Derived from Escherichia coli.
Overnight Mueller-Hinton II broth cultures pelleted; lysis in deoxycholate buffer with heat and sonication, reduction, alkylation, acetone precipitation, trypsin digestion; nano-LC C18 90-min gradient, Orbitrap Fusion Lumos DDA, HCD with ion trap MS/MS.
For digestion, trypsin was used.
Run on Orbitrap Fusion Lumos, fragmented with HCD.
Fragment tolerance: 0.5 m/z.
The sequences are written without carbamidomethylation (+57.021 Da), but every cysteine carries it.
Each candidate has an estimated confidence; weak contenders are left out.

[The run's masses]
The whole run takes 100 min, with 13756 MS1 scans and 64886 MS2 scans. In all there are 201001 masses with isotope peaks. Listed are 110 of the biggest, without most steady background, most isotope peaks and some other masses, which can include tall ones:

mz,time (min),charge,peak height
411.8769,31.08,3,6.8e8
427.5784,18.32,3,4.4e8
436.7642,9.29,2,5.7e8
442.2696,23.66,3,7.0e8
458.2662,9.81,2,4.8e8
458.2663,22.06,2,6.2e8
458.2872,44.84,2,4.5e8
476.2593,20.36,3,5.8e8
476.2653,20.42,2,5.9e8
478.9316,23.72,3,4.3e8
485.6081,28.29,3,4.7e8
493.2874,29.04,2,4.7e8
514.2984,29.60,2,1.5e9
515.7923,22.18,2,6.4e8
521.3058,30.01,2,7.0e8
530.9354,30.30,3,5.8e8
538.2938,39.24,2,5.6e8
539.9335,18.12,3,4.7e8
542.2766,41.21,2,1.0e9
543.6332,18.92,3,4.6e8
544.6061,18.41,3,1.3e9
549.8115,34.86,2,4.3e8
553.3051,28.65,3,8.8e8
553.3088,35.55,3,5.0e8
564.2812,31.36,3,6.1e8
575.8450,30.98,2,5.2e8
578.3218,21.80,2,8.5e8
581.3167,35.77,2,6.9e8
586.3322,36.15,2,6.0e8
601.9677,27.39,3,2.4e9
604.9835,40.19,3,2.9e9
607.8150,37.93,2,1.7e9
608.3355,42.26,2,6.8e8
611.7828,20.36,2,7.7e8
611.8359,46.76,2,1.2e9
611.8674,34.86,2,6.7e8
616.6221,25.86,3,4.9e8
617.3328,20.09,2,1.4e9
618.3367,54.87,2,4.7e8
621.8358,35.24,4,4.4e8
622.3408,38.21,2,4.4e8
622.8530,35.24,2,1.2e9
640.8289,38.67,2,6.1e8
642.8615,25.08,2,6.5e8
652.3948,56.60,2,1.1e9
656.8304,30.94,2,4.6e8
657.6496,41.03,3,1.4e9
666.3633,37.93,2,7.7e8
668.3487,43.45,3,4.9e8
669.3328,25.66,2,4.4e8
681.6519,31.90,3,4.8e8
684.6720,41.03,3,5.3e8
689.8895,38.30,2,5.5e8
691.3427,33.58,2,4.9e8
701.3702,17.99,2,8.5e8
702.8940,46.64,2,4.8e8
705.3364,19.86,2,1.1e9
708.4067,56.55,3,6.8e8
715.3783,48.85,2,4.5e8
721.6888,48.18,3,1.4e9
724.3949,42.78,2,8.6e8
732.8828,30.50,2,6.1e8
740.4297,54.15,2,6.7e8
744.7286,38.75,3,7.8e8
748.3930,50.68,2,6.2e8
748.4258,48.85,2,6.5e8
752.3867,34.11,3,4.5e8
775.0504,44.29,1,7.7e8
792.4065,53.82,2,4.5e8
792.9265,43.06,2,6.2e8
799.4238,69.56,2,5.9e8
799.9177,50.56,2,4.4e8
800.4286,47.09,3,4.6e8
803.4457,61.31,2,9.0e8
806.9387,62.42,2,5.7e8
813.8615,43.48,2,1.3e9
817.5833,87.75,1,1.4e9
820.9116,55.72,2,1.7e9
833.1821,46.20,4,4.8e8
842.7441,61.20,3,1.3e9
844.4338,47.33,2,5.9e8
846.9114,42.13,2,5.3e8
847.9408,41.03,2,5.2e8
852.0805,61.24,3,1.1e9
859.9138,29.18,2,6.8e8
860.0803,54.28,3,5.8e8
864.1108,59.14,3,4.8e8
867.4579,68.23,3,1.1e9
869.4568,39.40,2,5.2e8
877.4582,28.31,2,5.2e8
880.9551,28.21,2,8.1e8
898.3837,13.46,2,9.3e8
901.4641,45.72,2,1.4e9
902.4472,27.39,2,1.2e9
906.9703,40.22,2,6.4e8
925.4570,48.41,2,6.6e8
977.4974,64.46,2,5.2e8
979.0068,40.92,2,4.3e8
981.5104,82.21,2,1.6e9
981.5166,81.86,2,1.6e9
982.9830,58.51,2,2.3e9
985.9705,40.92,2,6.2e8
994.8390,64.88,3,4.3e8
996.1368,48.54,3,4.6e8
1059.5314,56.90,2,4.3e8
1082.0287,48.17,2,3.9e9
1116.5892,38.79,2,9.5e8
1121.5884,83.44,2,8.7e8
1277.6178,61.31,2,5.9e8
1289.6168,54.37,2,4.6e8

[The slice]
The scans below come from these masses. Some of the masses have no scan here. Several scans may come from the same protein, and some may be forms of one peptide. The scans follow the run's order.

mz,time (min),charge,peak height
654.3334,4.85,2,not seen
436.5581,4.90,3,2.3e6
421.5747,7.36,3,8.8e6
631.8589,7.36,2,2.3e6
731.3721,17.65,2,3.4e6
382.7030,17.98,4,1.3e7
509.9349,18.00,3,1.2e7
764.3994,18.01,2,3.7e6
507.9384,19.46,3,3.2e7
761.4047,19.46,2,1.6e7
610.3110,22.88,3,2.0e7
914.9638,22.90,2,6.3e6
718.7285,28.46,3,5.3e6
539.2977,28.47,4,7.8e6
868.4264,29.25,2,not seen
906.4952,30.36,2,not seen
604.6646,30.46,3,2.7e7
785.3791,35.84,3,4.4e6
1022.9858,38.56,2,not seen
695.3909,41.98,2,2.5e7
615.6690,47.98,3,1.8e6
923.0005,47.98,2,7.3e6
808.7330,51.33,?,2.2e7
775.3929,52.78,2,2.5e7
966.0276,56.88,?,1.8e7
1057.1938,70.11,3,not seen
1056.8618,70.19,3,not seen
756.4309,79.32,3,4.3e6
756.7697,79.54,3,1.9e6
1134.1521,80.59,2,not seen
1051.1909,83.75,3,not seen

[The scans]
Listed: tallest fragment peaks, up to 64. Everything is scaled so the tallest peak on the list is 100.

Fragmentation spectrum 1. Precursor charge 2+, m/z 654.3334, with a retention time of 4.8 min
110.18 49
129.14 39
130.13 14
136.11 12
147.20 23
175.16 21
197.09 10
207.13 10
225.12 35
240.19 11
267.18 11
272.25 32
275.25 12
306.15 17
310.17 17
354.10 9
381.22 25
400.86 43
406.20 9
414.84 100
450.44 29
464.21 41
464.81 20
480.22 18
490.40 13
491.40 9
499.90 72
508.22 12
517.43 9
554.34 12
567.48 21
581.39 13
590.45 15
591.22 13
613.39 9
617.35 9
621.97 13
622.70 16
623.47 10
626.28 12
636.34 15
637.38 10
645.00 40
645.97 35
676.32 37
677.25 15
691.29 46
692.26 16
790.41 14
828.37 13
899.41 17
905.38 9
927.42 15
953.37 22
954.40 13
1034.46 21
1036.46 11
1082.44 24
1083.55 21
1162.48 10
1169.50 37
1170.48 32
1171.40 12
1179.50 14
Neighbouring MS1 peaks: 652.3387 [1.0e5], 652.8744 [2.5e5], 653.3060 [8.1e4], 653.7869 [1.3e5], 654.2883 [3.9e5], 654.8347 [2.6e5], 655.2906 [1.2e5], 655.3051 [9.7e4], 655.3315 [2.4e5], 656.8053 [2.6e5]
Interpreted peaks: 110.18 imm(H), 129.14 a1, 136.11 imm(Y), 147.20 y1, 272.25 b2, 310.17 y2, 381.22 y3, 414.84 b7++, 464.21 b8++, 480.22 y4 or b4-NH3, 499.90 b9++, 554.34 b5, 617.35 y5, 645.00 prec-H2O++, 691.29 b6, 692.26 b6 isotope, 828.37 b7, 927.42 b8, 1036.46 y9
Match: RDPQGHHVAYK - 99%
Source protein: Dimethyl sulfoxide reductase DmsA (dmsA, P18775)

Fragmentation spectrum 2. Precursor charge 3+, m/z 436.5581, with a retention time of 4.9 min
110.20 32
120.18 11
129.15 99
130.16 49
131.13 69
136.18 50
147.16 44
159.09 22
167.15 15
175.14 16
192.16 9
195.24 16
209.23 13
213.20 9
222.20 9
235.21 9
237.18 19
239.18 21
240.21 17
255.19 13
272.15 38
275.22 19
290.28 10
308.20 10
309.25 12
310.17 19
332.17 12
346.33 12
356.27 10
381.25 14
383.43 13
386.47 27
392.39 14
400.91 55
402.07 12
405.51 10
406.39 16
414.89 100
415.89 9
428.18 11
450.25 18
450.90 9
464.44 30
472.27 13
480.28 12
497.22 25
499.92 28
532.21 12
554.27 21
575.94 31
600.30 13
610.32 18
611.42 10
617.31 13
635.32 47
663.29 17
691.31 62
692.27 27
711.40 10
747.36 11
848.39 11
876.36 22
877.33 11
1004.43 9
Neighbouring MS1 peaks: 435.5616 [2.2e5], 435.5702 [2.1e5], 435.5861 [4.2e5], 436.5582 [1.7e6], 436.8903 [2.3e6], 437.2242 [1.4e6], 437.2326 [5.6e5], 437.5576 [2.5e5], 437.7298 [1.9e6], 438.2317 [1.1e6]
Same neutral mass as scan 1, at another charge and at about the same time. Recurring here: that scan's b6, b7++, b8++, b9++, y1, y2, y3 and y5.
Interpreted peaks: 110.20 imm(H), 129.15 a1, 136.18 imm(Y), 147.16 y1, 272.15 b2, 309.25 y5++, 310.17 y2, 346.33 b6++ or y9+++, 381.25 y3, 406.39 y7++, 414.89 b7++, 464.44 b8++, 480.28 y4, 497.22 b4, 499.92 b9++, 554.27 b5, 600.30 y5-NH3, 617.31 y5, 691.31 b6, 692.27 b6 isotope
Match: RDPQGHHVAYK - 99%
Source protein: Dimethyl sulfoxide reductase DmsA (dmsA, P18775)

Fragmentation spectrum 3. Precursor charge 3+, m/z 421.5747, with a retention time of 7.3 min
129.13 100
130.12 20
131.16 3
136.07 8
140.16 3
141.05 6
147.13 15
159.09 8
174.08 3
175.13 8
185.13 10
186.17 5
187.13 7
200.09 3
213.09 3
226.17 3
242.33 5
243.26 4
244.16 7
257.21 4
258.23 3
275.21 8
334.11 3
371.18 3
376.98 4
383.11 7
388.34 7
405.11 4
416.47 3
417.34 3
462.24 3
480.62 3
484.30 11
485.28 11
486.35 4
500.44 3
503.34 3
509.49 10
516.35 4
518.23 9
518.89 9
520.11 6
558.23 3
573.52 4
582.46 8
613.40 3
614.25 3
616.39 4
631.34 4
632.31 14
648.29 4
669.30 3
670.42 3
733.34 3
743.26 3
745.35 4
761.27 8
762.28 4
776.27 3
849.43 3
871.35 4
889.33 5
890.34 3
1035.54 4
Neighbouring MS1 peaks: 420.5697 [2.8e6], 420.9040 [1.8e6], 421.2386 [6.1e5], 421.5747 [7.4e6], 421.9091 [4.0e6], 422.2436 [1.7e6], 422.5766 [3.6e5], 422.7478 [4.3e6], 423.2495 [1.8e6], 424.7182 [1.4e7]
Interpreted peaks: 129.13 b2++, 175.13 y1, 257.21 b2, 371.18 b3, 484.30 b4, 631.34 b5, 632.31 y5
Match: KKNLFSNQQR - 90%
Source protein: Tyrosine-protein kinase etk (etk, Q8XC28)

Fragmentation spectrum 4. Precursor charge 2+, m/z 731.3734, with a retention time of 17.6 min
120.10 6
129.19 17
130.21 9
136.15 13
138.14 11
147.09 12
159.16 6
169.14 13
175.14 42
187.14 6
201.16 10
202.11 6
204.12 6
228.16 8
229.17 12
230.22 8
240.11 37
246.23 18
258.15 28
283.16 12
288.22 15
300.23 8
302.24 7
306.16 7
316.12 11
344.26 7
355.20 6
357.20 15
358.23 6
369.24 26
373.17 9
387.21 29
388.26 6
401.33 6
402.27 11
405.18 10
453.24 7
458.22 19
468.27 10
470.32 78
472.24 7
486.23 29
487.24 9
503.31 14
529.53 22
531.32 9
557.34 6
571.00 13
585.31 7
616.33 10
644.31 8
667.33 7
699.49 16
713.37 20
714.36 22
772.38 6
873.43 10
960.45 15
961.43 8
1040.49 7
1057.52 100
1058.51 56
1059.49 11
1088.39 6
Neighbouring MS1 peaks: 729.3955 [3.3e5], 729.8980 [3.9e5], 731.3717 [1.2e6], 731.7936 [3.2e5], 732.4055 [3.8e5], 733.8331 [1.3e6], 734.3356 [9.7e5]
Interpreted peaks: 159.16 a2, 169.14 b2-H2O, 175.14 y1, 187.14 b2, 240.11 b3-H2O, 258.15 b3, 288.22 y2, 369.24 y3-H2O, 387.21 y3, 388.26 y3 isotope, 405.18 b4, 529.53 y9++, 644.31 y5, 772.38 y6, 873.43 y7, 960.45 y8, 961.43 y8 isotope, 1040.49 y9-NH3, 1057.52 y9, 1058.51 y9 isotope
Match: VSAM[Oxidation]PSTQQEVLR - 99%
Source protein: Tyrosine-protein kinase etk (etk, Q8XC28)

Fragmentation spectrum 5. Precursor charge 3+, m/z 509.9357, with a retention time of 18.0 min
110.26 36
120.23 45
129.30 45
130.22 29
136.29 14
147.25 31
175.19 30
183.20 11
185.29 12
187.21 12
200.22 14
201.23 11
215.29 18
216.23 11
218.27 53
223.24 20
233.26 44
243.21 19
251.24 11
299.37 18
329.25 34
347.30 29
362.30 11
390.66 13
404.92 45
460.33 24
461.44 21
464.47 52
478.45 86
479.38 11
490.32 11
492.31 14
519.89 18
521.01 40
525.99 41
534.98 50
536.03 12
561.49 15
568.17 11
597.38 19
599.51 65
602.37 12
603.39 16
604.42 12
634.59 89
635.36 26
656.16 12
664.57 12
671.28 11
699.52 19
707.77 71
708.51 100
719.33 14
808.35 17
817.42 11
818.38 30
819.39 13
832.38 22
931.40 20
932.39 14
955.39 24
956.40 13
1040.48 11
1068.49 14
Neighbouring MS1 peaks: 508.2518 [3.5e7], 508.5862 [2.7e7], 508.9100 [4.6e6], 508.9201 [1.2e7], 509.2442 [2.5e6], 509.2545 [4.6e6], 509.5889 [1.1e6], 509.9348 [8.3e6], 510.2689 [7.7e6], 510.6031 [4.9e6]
Interpreted peaks: 110.26 imm(H), 120.23 imm(F), 147.25 y1, 200.22 y2-H2O, 218.27 y2, 233.26 a2, 243.21 b2-H2O, 299.37 y5++, 347.30 y3 or a3, 460.33 y4, 490.32 b4, 519.89 y9++, 525.99 b9-H2O++, 534.98 b9++, 597.38 y5, 634.59 y11++, 656.16 b11++, 707.77 y12++, 832.38 b7, 1068.49 b9
Match: IFNDRGEVHIEAK - 99%
Source protein: Dimethyl sulfoxide reductase DmsA (dmsA, P18775)

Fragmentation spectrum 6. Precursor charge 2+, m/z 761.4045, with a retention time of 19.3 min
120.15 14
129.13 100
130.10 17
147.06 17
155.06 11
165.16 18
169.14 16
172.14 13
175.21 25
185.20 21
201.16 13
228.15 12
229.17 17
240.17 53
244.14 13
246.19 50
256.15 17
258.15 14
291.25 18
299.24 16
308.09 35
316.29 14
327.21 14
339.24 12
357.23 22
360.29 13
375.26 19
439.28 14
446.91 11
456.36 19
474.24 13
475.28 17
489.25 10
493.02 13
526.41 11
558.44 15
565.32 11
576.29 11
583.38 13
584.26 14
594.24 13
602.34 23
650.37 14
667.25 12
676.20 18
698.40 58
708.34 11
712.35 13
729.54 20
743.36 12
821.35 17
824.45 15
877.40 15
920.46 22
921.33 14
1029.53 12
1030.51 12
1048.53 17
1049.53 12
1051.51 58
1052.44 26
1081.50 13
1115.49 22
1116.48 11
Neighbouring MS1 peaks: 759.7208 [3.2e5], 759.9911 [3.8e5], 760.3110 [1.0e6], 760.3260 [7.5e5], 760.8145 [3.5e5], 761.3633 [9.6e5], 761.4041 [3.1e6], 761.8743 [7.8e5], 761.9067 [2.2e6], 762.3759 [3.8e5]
Interpreted peaks: 155.06 b2-NH3, 172.14 b2, 228.15 y2-H2O, 229.17 y2-NH3, 246.19 y2, 357.23 y3-H2O, 375.26 y3, 474.24 y4, 475.28 b5-H2O, 576.29 b6-H2O, 594.24 b6, 602.34 y5, 708.34 b7, 821.35 b8, 920.46 b9, 921.33 b9 isotope, 1029.53 y9, 1048.53 b10, 1049.53 b10 isotope
Match: GNPSHTNLVQVEKV - 99%
Source protein: Dimethyl sulfoxide reductase DmsA (dmsA, P18775)

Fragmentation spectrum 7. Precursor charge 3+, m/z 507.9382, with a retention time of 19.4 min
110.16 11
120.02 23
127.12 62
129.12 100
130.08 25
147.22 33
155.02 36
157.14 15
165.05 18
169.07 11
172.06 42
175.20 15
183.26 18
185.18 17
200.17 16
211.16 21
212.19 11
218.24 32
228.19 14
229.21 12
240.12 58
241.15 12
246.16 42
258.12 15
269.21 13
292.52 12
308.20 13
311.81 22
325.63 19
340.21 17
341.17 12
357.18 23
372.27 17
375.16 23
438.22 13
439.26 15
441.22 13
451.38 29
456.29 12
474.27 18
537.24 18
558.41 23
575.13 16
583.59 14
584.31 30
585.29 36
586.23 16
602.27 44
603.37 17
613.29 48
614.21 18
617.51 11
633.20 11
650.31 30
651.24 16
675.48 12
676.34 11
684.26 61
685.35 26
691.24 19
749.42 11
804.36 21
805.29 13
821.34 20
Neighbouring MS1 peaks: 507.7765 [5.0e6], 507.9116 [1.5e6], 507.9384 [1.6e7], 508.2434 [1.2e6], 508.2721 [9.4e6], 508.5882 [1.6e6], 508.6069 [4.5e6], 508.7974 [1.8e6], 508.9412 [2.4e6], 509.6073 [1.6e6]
Same neutral mass as scan 6, in a different charge state and at about the same time. Shared peaks include scan 6's b2, b8, y2, y3, y4 and y5.
Interpreted peaks: 110.16 imm(H), 155.02 b2-NH3, 172.06 b2, 246.16 y2, 357.18 y3-H2O, 375.16 y3, 474.27 y4, 584.31 y10++ or y5-H2O, 585.29 y5-NH3, 586.23 y5-NH3 isotope, 602.27 y5, 603.37 y5 isotope, 821.34 b8
Match: GNPSHTNLVQVEKV - 99%
Source protein: Dimethyl sulfoxide reductase DmsA (dmsA, P18775)

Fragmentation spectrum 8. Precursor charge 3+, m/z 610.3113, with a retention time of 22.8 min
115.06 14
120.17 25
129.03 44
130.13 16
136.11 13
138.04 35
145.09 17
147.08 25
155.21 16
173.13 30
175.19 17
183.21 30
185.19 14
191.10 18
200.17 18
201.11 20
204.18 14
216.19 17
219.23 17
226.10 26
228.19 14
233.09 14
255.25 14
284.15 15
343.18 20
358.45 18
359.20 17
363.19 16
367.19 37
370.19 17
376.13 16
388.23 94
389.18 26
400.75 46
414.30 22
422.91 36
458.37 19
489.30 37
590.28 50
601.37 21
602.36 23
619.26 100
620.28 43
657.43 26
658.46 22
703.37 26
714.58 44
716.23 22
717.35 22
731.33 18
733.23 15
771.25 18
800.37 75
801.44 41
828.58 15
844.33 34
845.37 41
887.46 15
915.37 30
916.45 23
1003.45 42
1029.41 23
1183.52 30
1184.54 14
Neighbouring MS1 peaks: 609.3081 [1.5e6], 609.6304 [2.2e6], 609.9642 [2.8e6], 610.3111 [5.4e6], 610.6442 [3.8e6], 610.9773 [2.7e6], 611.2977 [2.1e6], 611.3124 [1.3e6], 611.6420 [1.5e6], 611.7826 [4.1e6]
Interpreted peaks: 120.17 imm(F), 129.03 y1-H2O, 147.08 y1, 191.10 a2, 201.11 b2-H2O, 204.18 y2, 219.23 b2, 370.19 y4-H2O, 388.23 y4, 389.18 y4 isotope, 400.75 y8++, 422.91 b7++, 458.37 b8++, 489.30 y5, 590.28 y6, 619.26 b5, 703.37 y7, 716.23 b6, 800.37 y8, 801.44 y8 isotope, 844.33 b7, 915.37 b8, 1029.41 b9
Match: AFREDPQANPLTTPSGK - 99%
Source protein: Dimethyl sulfoxide reductase DmsA (dmsA, P18775)

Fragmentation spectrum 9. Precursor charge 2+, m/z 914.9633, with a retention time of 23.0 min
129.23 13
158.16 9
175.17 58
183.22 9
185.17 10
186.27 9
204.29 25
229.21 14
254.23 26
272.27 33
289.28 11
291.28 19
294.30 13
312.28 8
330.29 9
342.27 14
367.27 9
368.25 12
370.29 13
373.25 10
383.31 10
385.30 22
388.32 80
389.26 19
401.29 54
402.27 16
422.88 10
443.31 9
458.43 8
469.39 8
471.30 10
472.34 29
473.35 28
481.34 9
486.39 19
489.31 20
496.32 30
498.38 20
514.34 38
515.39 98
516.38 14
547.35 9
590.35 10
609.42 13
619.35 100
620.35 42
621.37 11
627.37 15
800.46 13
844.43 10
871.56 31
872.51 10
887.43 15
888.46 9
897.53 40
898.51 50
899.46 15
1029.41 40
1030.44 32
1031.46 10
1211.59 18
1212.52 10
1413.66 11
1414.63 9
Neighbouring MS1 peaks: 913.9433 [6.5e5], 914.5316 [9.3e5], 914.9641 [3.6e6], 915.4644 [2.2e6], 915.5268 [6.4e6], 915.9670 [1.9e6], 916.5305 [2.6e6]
The same neutral mass as scan 8, at another charge and at about the same time. The peaks in common include scan 8's b5, b7, b9, y2, y4, y5, y6 and y8.
Interpreted peaks: 129.23 y1-H2O, 204.29 y2, 291.28 y3, 370.29 y4-H2O, 388.32 y4, 389.26 y4 isotope, 471.30 y5-H2O, 472.34 y5-NH3, 486.39 b4-H2O, 489.31 y5, 515.39 b9++, 590.35 y6, 619.35 b5, 620.35 b5 isotope, 800.46 y8, 844.43 b7, 897.53 b8-H2O or y9-NH3, 898.51 b8-NH3, 899.46 b8-NH3 isotope, 1029.41 b9, 1030.44 b9 isotope
Match: AFREDPQANPLTTPSGK - 99%
Source protein: Dimethyl sulfoxide reductase DmsA (dmsA, P18775)

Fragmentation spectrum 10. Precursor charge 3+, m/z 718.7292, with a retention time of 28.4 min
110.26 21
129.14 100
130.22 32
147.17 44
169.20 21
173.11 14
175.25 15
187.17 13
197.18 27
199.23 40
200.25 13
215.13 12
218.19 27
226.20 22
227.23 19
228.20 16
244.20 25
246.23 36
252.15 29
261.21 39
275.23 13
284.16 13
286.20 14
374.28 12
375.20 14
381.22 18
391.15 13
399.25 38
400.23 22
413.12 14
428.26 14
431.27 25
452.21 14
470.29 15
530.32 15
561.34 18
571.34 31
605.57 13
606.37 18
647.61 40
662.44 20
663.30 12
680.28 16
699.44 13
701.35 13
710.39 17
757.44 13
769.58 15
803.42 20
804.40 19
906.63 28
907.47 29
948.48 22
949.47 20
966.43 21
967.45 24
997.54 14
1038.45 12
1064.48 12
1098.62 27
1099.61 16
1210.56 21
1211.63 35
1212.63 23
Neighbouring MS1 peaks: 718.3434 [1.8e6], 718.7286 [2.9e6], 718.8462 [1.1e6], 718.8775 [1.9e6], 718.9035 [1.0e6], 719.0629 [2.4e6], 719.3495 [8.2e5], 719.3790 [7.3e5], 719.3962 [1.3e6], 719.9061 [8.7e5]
Interpreted peaks: 129.14 y1-H2O, 147.17 y1, 187.17 a2, 197.18 b2-H2O, 215.13 b2, 218.19 y2, 428.26 y4, 606.37 y11++, 647.61 y18+++, 769.58 y14++, 906.63 y17++, 997.54 y9, 1098.62 y10, 1099.61 y10 isotope, 1211.63 y11, 1212.63 y11 isotope
Match: VDKGGCINVLTTQRPSPLAK - 99%
Source protein: Dimethyl sulfoxide reductase DmsA (dmsA, P18775)

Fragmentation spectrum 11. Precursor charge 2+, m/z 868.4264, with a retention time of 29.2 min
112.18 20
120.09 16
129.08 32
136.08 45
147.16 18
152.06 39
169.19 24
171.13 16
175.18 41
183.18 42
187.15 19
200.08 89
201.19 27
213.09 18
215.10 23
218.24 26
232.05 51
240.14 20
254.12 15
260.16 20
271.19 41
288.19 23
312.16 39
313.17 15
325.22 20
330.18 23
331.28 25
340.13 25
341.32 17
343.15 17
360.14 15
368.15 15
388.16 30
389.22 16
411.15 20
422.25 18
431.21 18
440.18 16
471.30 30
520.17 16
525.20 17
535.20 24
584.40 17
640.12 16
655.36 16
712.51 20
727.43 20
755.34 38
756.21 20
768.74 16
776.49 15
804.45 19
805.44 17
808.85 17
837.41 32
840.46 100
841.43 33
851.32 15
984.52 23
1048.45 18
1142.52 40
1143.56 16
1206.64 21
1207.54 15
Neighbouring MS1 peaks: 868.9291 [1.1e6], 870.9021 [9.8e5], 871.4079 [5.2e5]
Interpreted peaks: 129.08 y1-H2O, 147.16 y1, 183.18 b2-NH3, 200.08 b2, 218.24 y2, 254.12 b3-NH3, 271.19 b3, 331.28 y3, 388.16 y4, 431.21 b4, 535.20 y5, 727.43 b8-H2O, 776.49 y8, 1048.45 y11, 1206.64 y13, 1207.54 y13 isotope
Match: AQACVSAGNTGALM[Oxidation]GLAK - 99%
Source protein: Phosphate acyltransferase (plsX, P65737)

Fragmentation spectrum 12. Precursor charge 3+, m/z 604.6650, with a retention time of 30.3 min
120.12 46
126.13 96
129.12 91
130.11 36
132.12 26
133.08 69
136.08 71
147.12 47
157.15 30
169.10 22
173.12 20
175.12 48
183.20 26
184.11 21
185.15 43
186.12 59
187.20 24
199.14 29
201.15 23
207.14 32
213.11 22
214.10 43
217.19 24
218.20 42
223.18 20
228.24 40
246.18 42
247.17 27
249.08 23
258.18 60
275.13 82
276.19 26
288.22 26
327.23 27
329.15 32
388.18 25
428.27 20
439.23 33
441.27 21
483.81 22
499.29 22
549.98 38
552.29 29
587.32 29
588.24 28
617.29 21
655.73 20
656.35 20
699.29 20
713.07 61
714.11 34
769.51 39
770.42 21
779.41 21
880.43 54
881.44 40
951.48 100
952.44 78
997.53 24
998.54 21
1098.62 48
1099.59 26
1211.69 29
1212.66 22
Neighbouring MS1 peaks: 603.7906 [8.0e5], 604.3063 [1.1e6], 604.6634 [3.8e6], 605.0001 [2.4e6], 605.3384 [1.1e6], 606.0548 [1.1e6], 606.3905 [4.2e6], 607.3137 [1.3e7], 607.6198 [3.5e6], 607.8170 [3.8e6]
Relative to scan 10, this peptide measures about 342.19 Da lighter. Recurring here: scan 10's y1, y2, y4, y9, y10, y11 and y14++.
Interpreted peaks: 129.12 y1-H2O, 147.12 y1, 201.15 y2-NH3, 218.20 y2, 258.18 y5++, 275.13 b3, 388.18 b4, 428.27 y4, 499.29 y9++, 549.98 y10++, 655.73 y12++, 713.07 y13++, 769.51 y14++, 997.53 y9, 1098.62 y10, 1099.59 y10 isotope, 1211.69 y11, 1212.66 y11 isotope
Match: GGCINVLTTQRPSPLAK - 99%
Source protein: Dimethyl sulfoxide reductase DmsA (dmsA, P18775)

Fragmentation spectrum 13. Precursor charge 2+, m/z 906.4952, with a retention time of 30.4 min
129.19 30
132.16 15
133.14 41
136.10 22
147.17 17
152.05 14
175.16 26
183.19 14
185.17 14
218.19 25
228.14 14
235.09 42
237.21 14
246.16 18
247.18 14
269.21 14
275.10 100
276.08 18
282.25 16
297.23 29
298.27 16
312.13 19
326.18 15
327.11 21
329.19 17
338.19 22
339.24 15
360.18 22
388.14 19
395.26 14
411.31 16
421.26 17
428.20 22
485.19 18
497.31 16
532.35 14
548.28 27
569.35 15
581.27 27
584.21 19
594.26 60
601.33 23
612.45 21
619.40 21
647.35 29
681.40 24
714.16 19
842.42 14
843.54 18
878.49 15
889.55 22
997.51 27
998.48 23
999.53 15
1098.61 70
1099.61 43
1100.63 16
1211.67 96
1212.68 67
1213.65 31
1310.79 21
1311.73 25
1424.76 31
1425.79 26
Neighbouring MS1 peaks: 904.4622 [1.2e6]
The same neutral mass as scan 12, in a different charge state and at about the same time. Recurring here: scan 12's b3, b4, y1, y2, y4, y9, y10 and y11.
Interpreted peaks: 147.17 y1, 218.19 y2, 275.10 b3, 360.18 a4, 388.14 b4, 411.31 y4-NH3, 428.20 y4, 485.19 b5-NH3, 497.31 y5-H2O, 584.21 b6-NH3, 601.33 b6, 612.45 y6, 997.51 y9, 1098.61 y10, 1099.61 y10 isotope, 1211.67 y11, 1212.68 y11 isotope, 1310.79 y12, 1424.76 y13, 1425.79 y13 isotope
Match: GGCINVLTTQRPSPLAK - 99%
Source protein: Dimethyl sulfoxide reductase DmsA (dmsA, P18775)

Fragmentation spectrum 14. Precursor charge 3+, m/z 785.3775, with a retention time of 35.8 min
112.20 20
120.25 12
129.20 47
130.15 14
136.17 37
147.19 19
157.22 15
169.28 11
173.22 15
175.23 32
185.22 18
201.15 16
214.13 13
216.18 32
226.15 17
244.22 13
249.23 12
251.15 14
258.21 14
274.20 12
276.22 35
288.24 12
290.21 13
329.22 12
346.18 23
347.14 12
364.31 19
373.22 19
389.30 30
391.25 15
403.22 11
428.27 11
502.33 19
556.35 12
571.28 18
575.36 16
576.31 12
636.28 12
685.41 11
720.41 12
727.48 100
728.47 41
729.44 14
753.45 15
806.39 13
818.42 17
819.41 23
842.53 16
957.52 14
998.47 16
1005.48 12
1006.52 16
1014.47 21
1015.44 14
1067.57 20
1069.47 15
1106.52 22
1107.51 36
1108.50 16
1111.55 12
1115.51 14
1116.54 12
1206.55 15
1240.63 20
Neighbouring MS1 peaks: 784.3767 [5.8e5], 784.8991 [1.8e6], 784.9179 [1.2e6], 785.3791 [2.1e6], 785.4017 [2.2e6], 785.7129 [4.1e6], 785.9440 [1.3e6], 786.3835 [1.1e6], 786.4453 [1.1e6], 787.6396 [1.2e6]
Interpreted peaks: 173.22 b3++, 175.23 y1, 216.18 b2, 258.21 y2-H2O, 276.22 y2, 364.31 y6++, 389.30 y3, 502.33 y4, 636.28 b6, 727.48 y6, 728.47 y6 isotope, 842.53 y7, 957.52 y8, 1005.48 y18++, 1014.47 y9, 1015.44 y9 isotope, 1115.51 y10, 1116.54 y10 isotope
Match: SKESGM[Oxidation]LELTM[Oxidation]TGDDPQLITR - 99%
Source protein: Tyrosine-protein kinase etk (etk, Q8XC28)

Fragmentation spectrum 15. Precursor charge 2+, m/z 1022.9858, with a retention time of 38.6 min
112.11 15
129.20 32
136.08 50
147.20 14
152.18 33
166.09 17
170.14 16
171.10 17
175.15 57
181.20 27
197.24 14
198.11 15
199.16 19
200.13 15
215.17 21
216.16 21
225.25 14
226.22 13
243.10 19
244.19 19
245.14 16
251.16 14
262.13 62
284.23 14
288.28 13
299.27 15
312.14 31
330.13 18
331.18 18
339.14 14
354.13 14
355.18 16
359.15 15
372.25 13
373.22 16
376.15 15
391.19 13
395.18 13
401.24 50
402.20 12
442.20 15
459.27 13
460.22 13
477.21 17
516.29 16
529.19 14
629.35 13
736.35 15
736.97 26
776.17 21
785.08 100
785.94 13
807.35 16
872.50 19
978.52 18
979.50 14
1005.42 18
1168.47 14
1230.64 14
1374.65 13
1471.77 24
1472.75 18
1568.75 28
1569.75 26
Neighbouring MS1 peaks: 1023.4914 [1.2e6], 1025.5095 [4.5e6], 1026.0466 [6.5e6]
Interpreted peaks: 175.15 y1, 244.19 b2-H2O, 262.13 b2, 288.28 y2, 359.15 b3-NH3, 376.15 b3, 401.24 y3, 402.20 y3 isotope, 459.27 b4-H2O, 460.22 b4-NH3, 477.21 b4, 516.29 y4, 629.35 y5, 736.35 y13++, 785.08 y14++, 872.50 y7, 1230.64 y10, 1374.65 y12, 1471.77 y13, 1472.75 y13 isotope, 1568.75 y14, 1569.75 y14 isotope
Match: NM[Oxidation]NTPPGSTQENEIDLLR - 99%
Source protein: Tyrosine-protein kinase etk (etk, Q8XC28)

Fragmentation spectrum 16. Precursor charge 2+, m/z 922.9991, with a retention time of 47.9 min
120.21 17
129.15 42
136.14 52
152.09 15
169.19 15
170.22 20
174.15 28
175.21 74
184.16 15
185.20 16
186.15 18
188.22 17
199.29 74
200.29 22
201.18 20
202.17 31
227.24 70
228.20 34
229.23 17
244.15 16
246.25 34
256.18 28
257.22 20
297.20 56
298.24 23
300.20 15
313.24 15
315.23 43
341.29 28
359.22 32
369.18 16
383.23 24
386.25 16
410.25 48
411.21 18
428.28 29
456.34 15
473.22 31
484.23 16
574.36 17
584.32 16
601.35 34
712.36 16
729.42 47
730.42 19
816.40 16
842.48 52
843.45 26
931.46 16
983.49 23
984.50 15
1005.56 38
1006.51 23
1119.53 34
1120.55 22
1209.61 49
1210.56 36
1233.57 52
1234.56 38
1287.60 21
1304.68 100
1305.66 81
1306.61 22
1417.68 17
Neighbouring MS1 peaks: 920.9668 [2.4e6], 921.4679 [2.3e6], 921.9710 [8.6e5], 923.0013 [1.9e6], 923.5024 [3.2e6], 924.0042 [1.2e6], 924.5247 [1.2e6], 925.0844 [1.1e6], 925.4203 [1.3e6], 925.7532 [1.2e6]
Interpreted peaks: 136.14 imm(Y), 175.21 y1, 199.29 a2, 227.24 b2, 246.25 y2, 313.24 a3, 341.29 b3 or y3-H2O, 359.22 y3, 410.25 b4-H2O, 428.28 b4, 456.34 y4-NH3, 473.22 y4, 584.32 y5-NH3 or a6, 601.35 y5, 712.36 y6-NH3, 729.42 y6, 730.42 y6 isotope, 842.48 y7, 843.45 y7 isotope, 1005.56 y8, 1006.51 y8 isotope, 1119.53 y9, 1120.55 y9 isotope, 1233.57 y10, 1234.56 y10 isotope, 1287.60 y11-NH3, 1304.68 y11, 1305.66 y11 isotope, 1417.68 y12
Match: ILNSIANNYLQQNIAR - 99%
Source protein: Tyrosine-protein kinase etk (etk, Q8XC28)

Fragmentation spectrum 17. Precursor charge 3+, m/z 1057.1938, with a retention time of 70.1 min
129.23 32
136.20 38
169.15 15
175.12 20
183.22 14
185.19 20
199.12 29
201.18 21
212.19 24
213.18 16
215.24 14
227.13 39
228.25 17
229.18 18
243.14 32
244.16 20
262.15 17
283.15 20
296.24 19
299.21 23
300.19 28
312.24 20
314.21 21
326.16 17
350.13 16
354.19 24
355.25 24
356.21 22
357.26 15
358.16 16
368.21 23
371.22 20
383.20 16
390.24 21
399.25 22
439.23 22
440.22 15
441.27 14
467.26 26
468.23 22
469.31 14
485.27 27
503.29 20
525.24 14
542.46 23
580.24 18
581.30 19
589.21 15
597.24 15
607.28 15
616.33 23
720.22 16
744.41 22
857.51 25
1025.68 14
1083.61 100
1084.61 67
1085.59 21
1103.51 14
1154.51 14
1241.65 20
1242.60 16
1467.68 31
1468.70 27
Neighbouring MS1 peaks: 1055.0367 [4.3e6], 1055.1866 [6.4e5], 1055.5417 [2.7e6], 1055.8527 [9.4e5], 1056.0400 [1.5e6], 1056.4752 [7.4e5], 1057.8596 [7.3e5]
Interpreted peaks: 169.15 b2-NH3, 175.12 y1, 243.14 b5++, 262.15 y2, 283.15 b3-H2O, 354.19 b4-H2O, 390.24 y3, 467.26 b5-H2O, 485.27 b5, 503.29 y4, 542.46 y9++, 580.24 b6-H2O, 581.30 b6-NH3, 616.33 y5, 744.41 y6, 857.51 y7, 1083.61 y9, 1084.61 y9 isotope, 1154.51 y10, 1241.65 y11, 1242.60 y11 isotope, 1467.68 y13, 1468.70 y13 isotope
Match: QGN[Deamidated]AILSGLSDM[Oxidation]IPNSSPESAPEIQLLQSR - 70%; or QGNAILSGLSDM[Oxidation]IPN[Deamidated]SSPESAPEIQLLQSR - 10%; or Q[Deamidated]GNAILSGLSDM[Oxidation]IPNSSPESAPEIQLLQSR - 5%
Source protein: Tyrosine-protein kinase etk (etk, Q8XC28)

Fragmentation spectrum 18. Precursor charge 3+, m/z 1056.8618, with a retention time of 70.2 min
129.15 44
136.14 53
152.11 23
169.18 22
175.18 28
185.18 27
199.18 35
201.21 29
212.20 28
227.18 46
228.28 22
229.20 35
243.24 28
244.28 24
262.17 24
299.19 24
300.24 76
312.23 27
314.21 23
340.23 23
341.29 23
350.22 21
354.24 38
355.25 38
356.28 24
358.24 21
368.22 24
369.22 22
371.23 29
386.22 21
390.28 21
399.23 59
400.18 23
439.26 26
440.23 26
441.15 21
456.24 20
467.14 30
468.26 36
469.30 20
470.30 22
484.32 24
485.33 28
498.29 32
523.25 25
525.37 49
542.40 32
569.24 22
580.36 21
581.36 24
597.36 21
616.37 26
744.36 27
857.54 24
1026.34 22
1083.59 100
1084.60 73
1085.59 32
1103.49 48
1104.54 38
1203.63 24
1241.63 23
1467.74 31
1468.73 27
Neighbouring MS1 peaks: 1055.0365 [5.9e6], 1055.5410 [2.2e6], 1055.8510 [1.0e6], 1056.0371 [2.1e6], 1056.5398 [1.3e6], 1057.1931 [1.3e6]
Interpreted peaks: 175.18 y1, 262.17 y2, 300.24 b3, 354.24 b4-NH3, 371.23 b4, 390.28 y3, 456.24 a5, 484.32 b5, 485.33 y4-H2O, 542.40 y9++, 580.36 b6-NH3, 597.36 b6, 616.37 y5, 744.36 y6, 857.54 y7, 1083.59 y9, 1084.60 y9 isotope, 1203.63 b12, 1241.63 y11, 1467.74 y13, 1468.73 y13 isotope
Match: QGNAILSGLSDM[Oxidation]IPNSSPESAPEIQLLQSR - 90%
Source protein: Tyrosine-protein kinase etk (etk, Q8XC28)

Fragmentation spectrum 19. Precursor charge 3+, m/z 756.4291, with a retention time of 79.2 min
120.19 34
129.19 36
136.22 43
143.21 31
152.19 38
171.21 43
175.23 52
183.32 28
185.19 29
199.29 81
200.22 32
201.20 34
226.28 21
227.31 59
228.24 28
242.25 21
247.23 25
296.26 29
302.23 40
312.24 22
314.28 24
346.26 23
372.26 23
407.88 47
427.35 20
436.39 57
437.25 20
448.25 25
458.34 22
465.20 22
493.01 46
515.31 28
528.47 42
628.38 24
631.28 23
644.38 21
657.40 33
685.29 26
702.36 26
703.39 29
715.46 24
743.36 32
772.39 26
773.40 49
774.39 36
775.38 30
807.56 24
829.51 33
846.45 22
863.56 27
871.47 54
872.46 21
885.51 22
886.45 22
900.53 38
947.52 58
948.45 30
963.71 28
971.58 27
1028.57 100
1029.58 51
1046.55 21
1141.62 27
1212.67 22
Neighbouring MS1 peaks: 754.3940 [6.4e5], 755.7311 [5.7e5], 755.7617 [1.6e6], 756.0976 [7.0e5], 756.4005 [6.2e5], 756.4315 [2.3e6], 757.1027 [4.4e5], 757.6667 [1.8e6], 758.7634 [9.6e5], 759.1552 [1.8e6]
Interpreted peaks: 175.23 y1, 247.23 b2, 346.26 b3, 372.26 b8++, 458.34 y4, 515.31 y5, 528.47 b12++, 628.38 y6, 644.38 b7, 715.46 y7, 743.36 b8, 829.51 y8, 871.47 b10, 872.46 b10 isotope, 900.53 y9, 971.58 y10, 1028.57 y11, 1029.58 y11 isotope, 1141.62 y12, 1212.67 y13
Match: VM[Oxidation]VIGAGVAGLAAIGAANSLGAIVR - 90%
Source protein: NAD(P) transhydrogenase subunit alpha (pntA, P07001)

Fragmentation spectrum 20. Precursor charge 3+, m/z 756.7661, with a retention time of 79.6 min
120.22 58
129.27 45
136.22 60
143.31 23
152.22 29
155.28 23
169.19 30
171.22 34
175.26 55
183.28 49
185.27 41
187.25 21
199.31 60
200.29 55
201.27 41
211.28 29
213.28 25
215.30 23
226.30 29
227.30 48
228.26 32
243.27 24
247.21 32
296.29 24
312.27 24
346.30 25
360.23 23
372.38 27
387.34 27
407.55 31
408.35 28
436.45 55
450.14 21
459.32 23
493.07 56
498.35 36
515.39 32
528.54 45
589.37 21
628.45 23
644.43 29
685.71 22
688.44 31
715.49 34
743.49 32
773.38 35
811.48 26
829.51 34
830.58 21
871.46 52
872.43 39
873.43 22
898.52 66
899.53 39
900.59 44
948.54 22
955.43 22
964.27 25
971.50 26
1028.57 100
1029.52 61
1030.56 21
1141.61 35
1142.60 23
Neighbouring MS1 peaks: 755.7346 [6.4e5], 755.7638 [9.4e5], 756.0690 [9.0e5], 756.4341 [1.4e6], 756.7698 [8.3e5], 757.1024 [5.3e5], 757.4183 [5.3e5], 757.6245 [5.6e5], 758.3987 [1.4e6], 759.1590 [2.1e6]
Interpreted peaks: 175.26 y1, 247.21 b2, 346.30 b3, 372.38 b8++, 387.34 y3, 459.32 b4, 515.39 y5, 528.54 b12++, 628.45 y6, 644.43 b7, 715.49 y7, 743.49 b8, 811.48 y8-H2O or b19-H2O++, 829.51 y8, 830.58 y8 isotope, 871.46 b10, 900.59 y9, 971.50 y10, 1028.57 y11, 1029.52 y11 isotope, 1141.61 y12, 1142.60 y12 isotope
Match: VM[Oxidation]VIGAGVAGLAAIGAANSLGAIVR picked at isotope +1 - 85%
Source protein: NAD(P) transhydrogenase subunit alpha (pntA, P07001)

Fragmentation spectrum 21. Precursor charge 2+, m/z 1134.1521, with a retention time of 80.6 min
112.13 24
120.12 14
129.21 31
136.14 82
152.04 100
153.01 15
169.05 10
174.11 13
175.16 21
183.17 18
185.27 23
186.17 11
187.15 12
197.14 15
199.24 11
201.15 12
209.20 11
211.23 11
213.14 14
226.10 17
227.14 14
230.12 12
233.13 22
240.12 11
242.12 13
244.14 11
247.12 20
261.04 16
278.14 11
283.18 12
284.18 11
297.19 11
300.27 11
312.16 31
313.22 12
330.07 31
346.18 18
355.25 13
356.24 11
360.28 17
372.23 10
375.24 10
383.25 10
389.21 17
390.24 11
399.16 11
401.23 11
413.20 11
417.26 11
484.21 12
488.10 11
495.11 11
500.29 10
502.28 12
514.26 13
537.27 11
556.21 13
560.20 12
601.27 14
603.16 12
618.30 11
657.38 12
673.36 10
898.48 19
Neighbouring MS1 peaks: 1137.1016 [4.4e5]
Interpreted peaks: 175.16 y1, 247.12 b2, 346.18 b3
Match: VM[Oxidation]VIGAGVAGLAAIGAANSLGAIVR - 50%; or VPATAIRLLMGESSVLVLGGQR - 10%
Source protein: NAD(P) transhydrogenase subunit alpha (pntA, P07001), if the peptide is right

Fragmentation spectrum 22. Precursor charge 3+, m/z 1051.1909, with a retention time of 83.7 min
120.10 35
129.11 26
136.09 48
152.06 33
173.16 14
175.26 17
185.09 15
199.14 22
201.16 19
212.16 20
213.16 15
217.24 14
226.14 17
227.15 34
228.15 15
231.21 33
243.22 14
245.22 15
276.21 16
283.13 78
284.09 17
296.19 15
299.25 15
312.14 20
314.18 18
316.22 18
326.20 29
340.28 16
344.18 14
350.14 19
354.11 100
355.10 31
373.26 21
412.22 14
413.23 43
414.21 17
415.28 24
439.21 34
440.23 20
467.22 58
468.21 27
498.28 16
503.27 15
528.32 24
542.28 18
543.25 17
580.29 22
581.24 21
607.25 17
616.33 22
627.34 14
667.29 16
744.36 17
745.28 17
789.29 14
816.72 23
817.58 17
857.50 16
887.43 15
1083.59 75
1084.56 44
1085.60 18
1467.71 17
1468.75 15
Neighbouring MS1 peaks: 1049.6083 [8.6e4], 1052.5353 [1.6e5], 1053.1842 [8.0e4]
Against scan 18, the neutral mass is about 17.01 Da lighter. The peaks in common include that scan's y5, y6, y7, y9, y9++ and y13. Shifted by that mass: that scan's b3 to 283.13, b4 to 354.11, b5 to 467.22, b6 to 580.29.
Interpreted peaks: 152.06 b2-NH3, 283.13 b3, 354.11 b4, 355.10 b4 isotope, 439.21 a5, 467.22 b5, 503.27 y4, 542.28 y9++, 580.29 b6, 616.33 y5, 667.29 b7, 744.36 y6, 857.50 y7, 1083.59 y9, 1084.56 y9 isotope, 1467.71 y13, 1468.75 y13 isotope
Match: [Gln->pyro-Glu]-QGNAILSGLSDM[Oxidation]IPNSSPESAPEIQLLQSR - 90%
Source protein: Tyrosine-protein kinase etk (etk, Q8XC28)

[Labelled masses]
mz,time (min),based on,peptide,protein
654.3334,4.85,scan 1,RDPQGHHVAYK,dmsA
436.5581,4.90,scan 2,RDPQGHHVAYK,dmsA
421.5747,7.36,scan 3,KKNLFSNQQR,etk
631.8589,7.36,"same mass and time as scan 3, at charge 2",KKNLFSNQQR,etk
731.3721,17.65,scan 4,VSAM[Oxidation]PSTQQEVLR,etk
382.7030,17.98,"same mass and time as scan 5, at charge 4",IFNDRGEVHIEAK,dmsA
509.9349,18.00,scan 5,IFNDRGEVHIEAK,dmsA
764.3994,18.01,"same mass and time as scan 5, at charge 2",IFNDRGEVHIEAK,dmsA
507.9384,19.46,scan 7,GNPSHTNLVQVEKV,dmsA
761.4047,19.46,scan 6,GNPSHTNLVQVEKV,dmsA
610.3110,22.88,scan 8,AFREDPQANPLTTPSGK,dmsA
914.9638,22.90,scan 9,AFREDPQANPLTTPSGK,dmsA
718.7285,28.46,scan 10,VDKGGCINVLTTQRPSPLAK,dmsA
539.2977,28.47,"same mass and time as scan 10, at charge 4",VDKGGCINVLTTQRPSPLAK,dmsA
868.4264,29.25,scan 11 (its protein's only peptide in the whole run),AQACVSAGNTGALM[Oxidation]GLAK,plsX (rests on one peptide)
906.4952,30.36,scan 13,GGCINVLTTQRPSPLAK,dmsA
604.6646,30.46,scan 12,GGCINVLTTQRPSPLAK,dmsA
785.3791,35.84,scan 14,SKESGM[Oxidation]LELTM[Oxidation]TGDDPQLITR,etk
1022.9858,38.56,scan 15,NM[Oxidation]NTPPGSTQENEIDLLR,etk
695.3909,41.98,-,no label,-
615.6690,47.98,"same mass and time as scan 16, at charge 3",ILNSIANNYLQQNIAR,etk
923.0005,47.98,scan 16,ILNSIANNYLQQNIAR,etk
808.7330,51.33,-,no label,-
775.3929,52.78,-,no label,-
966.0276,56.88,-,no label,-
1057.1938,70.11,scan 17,QGN[Deamidated]AILSGLSDM[Oxidation]IPNSSPESAPEIQLLQSR (uncertain),etk
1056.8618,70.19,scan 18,QGNAILSGLSDM[Oxidation]IPNSSPESAPEIQLLQSR,etk
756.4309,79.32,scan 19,VM[Oxidation]VIGAGVAGLAAIGAANSLGAIVR,pntA
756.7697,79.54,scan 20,VM[Oxidation]VIGAGVAGLAAIGAANSLGAIVR picked at isotope +1,pntA
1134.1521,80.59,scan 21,VM[Oxidation]VIGAGVAGLAAIGAANSLGAIVR (only a guess),"pntA, if the peptide is right"
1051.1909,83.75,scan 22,[Gln->pyro-Glu]-QGNAILSGLSDM[Oxidation]IPNSSPESAPEIQLLQSR,etk

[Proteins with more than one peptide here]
- Scans 1, 2, 5, 6, 7, 8, 9, 10, 12 and 13: 6 peptides of Dimethyl sulfoxide reductase DmsA (dmsA, P18775). These scans cover residues 622-649, 744-756 and 781-814 of its 814 residues.
- Scans 3, 4, 14, 15, 16, 17, 18 and 22: 6 peptides of Tyrosine-protein kinase etk (etk, Q8XC28). These scans cover residues 5-22, 68-97, 224-260, 362-374 and 484-493 of its 726 residues.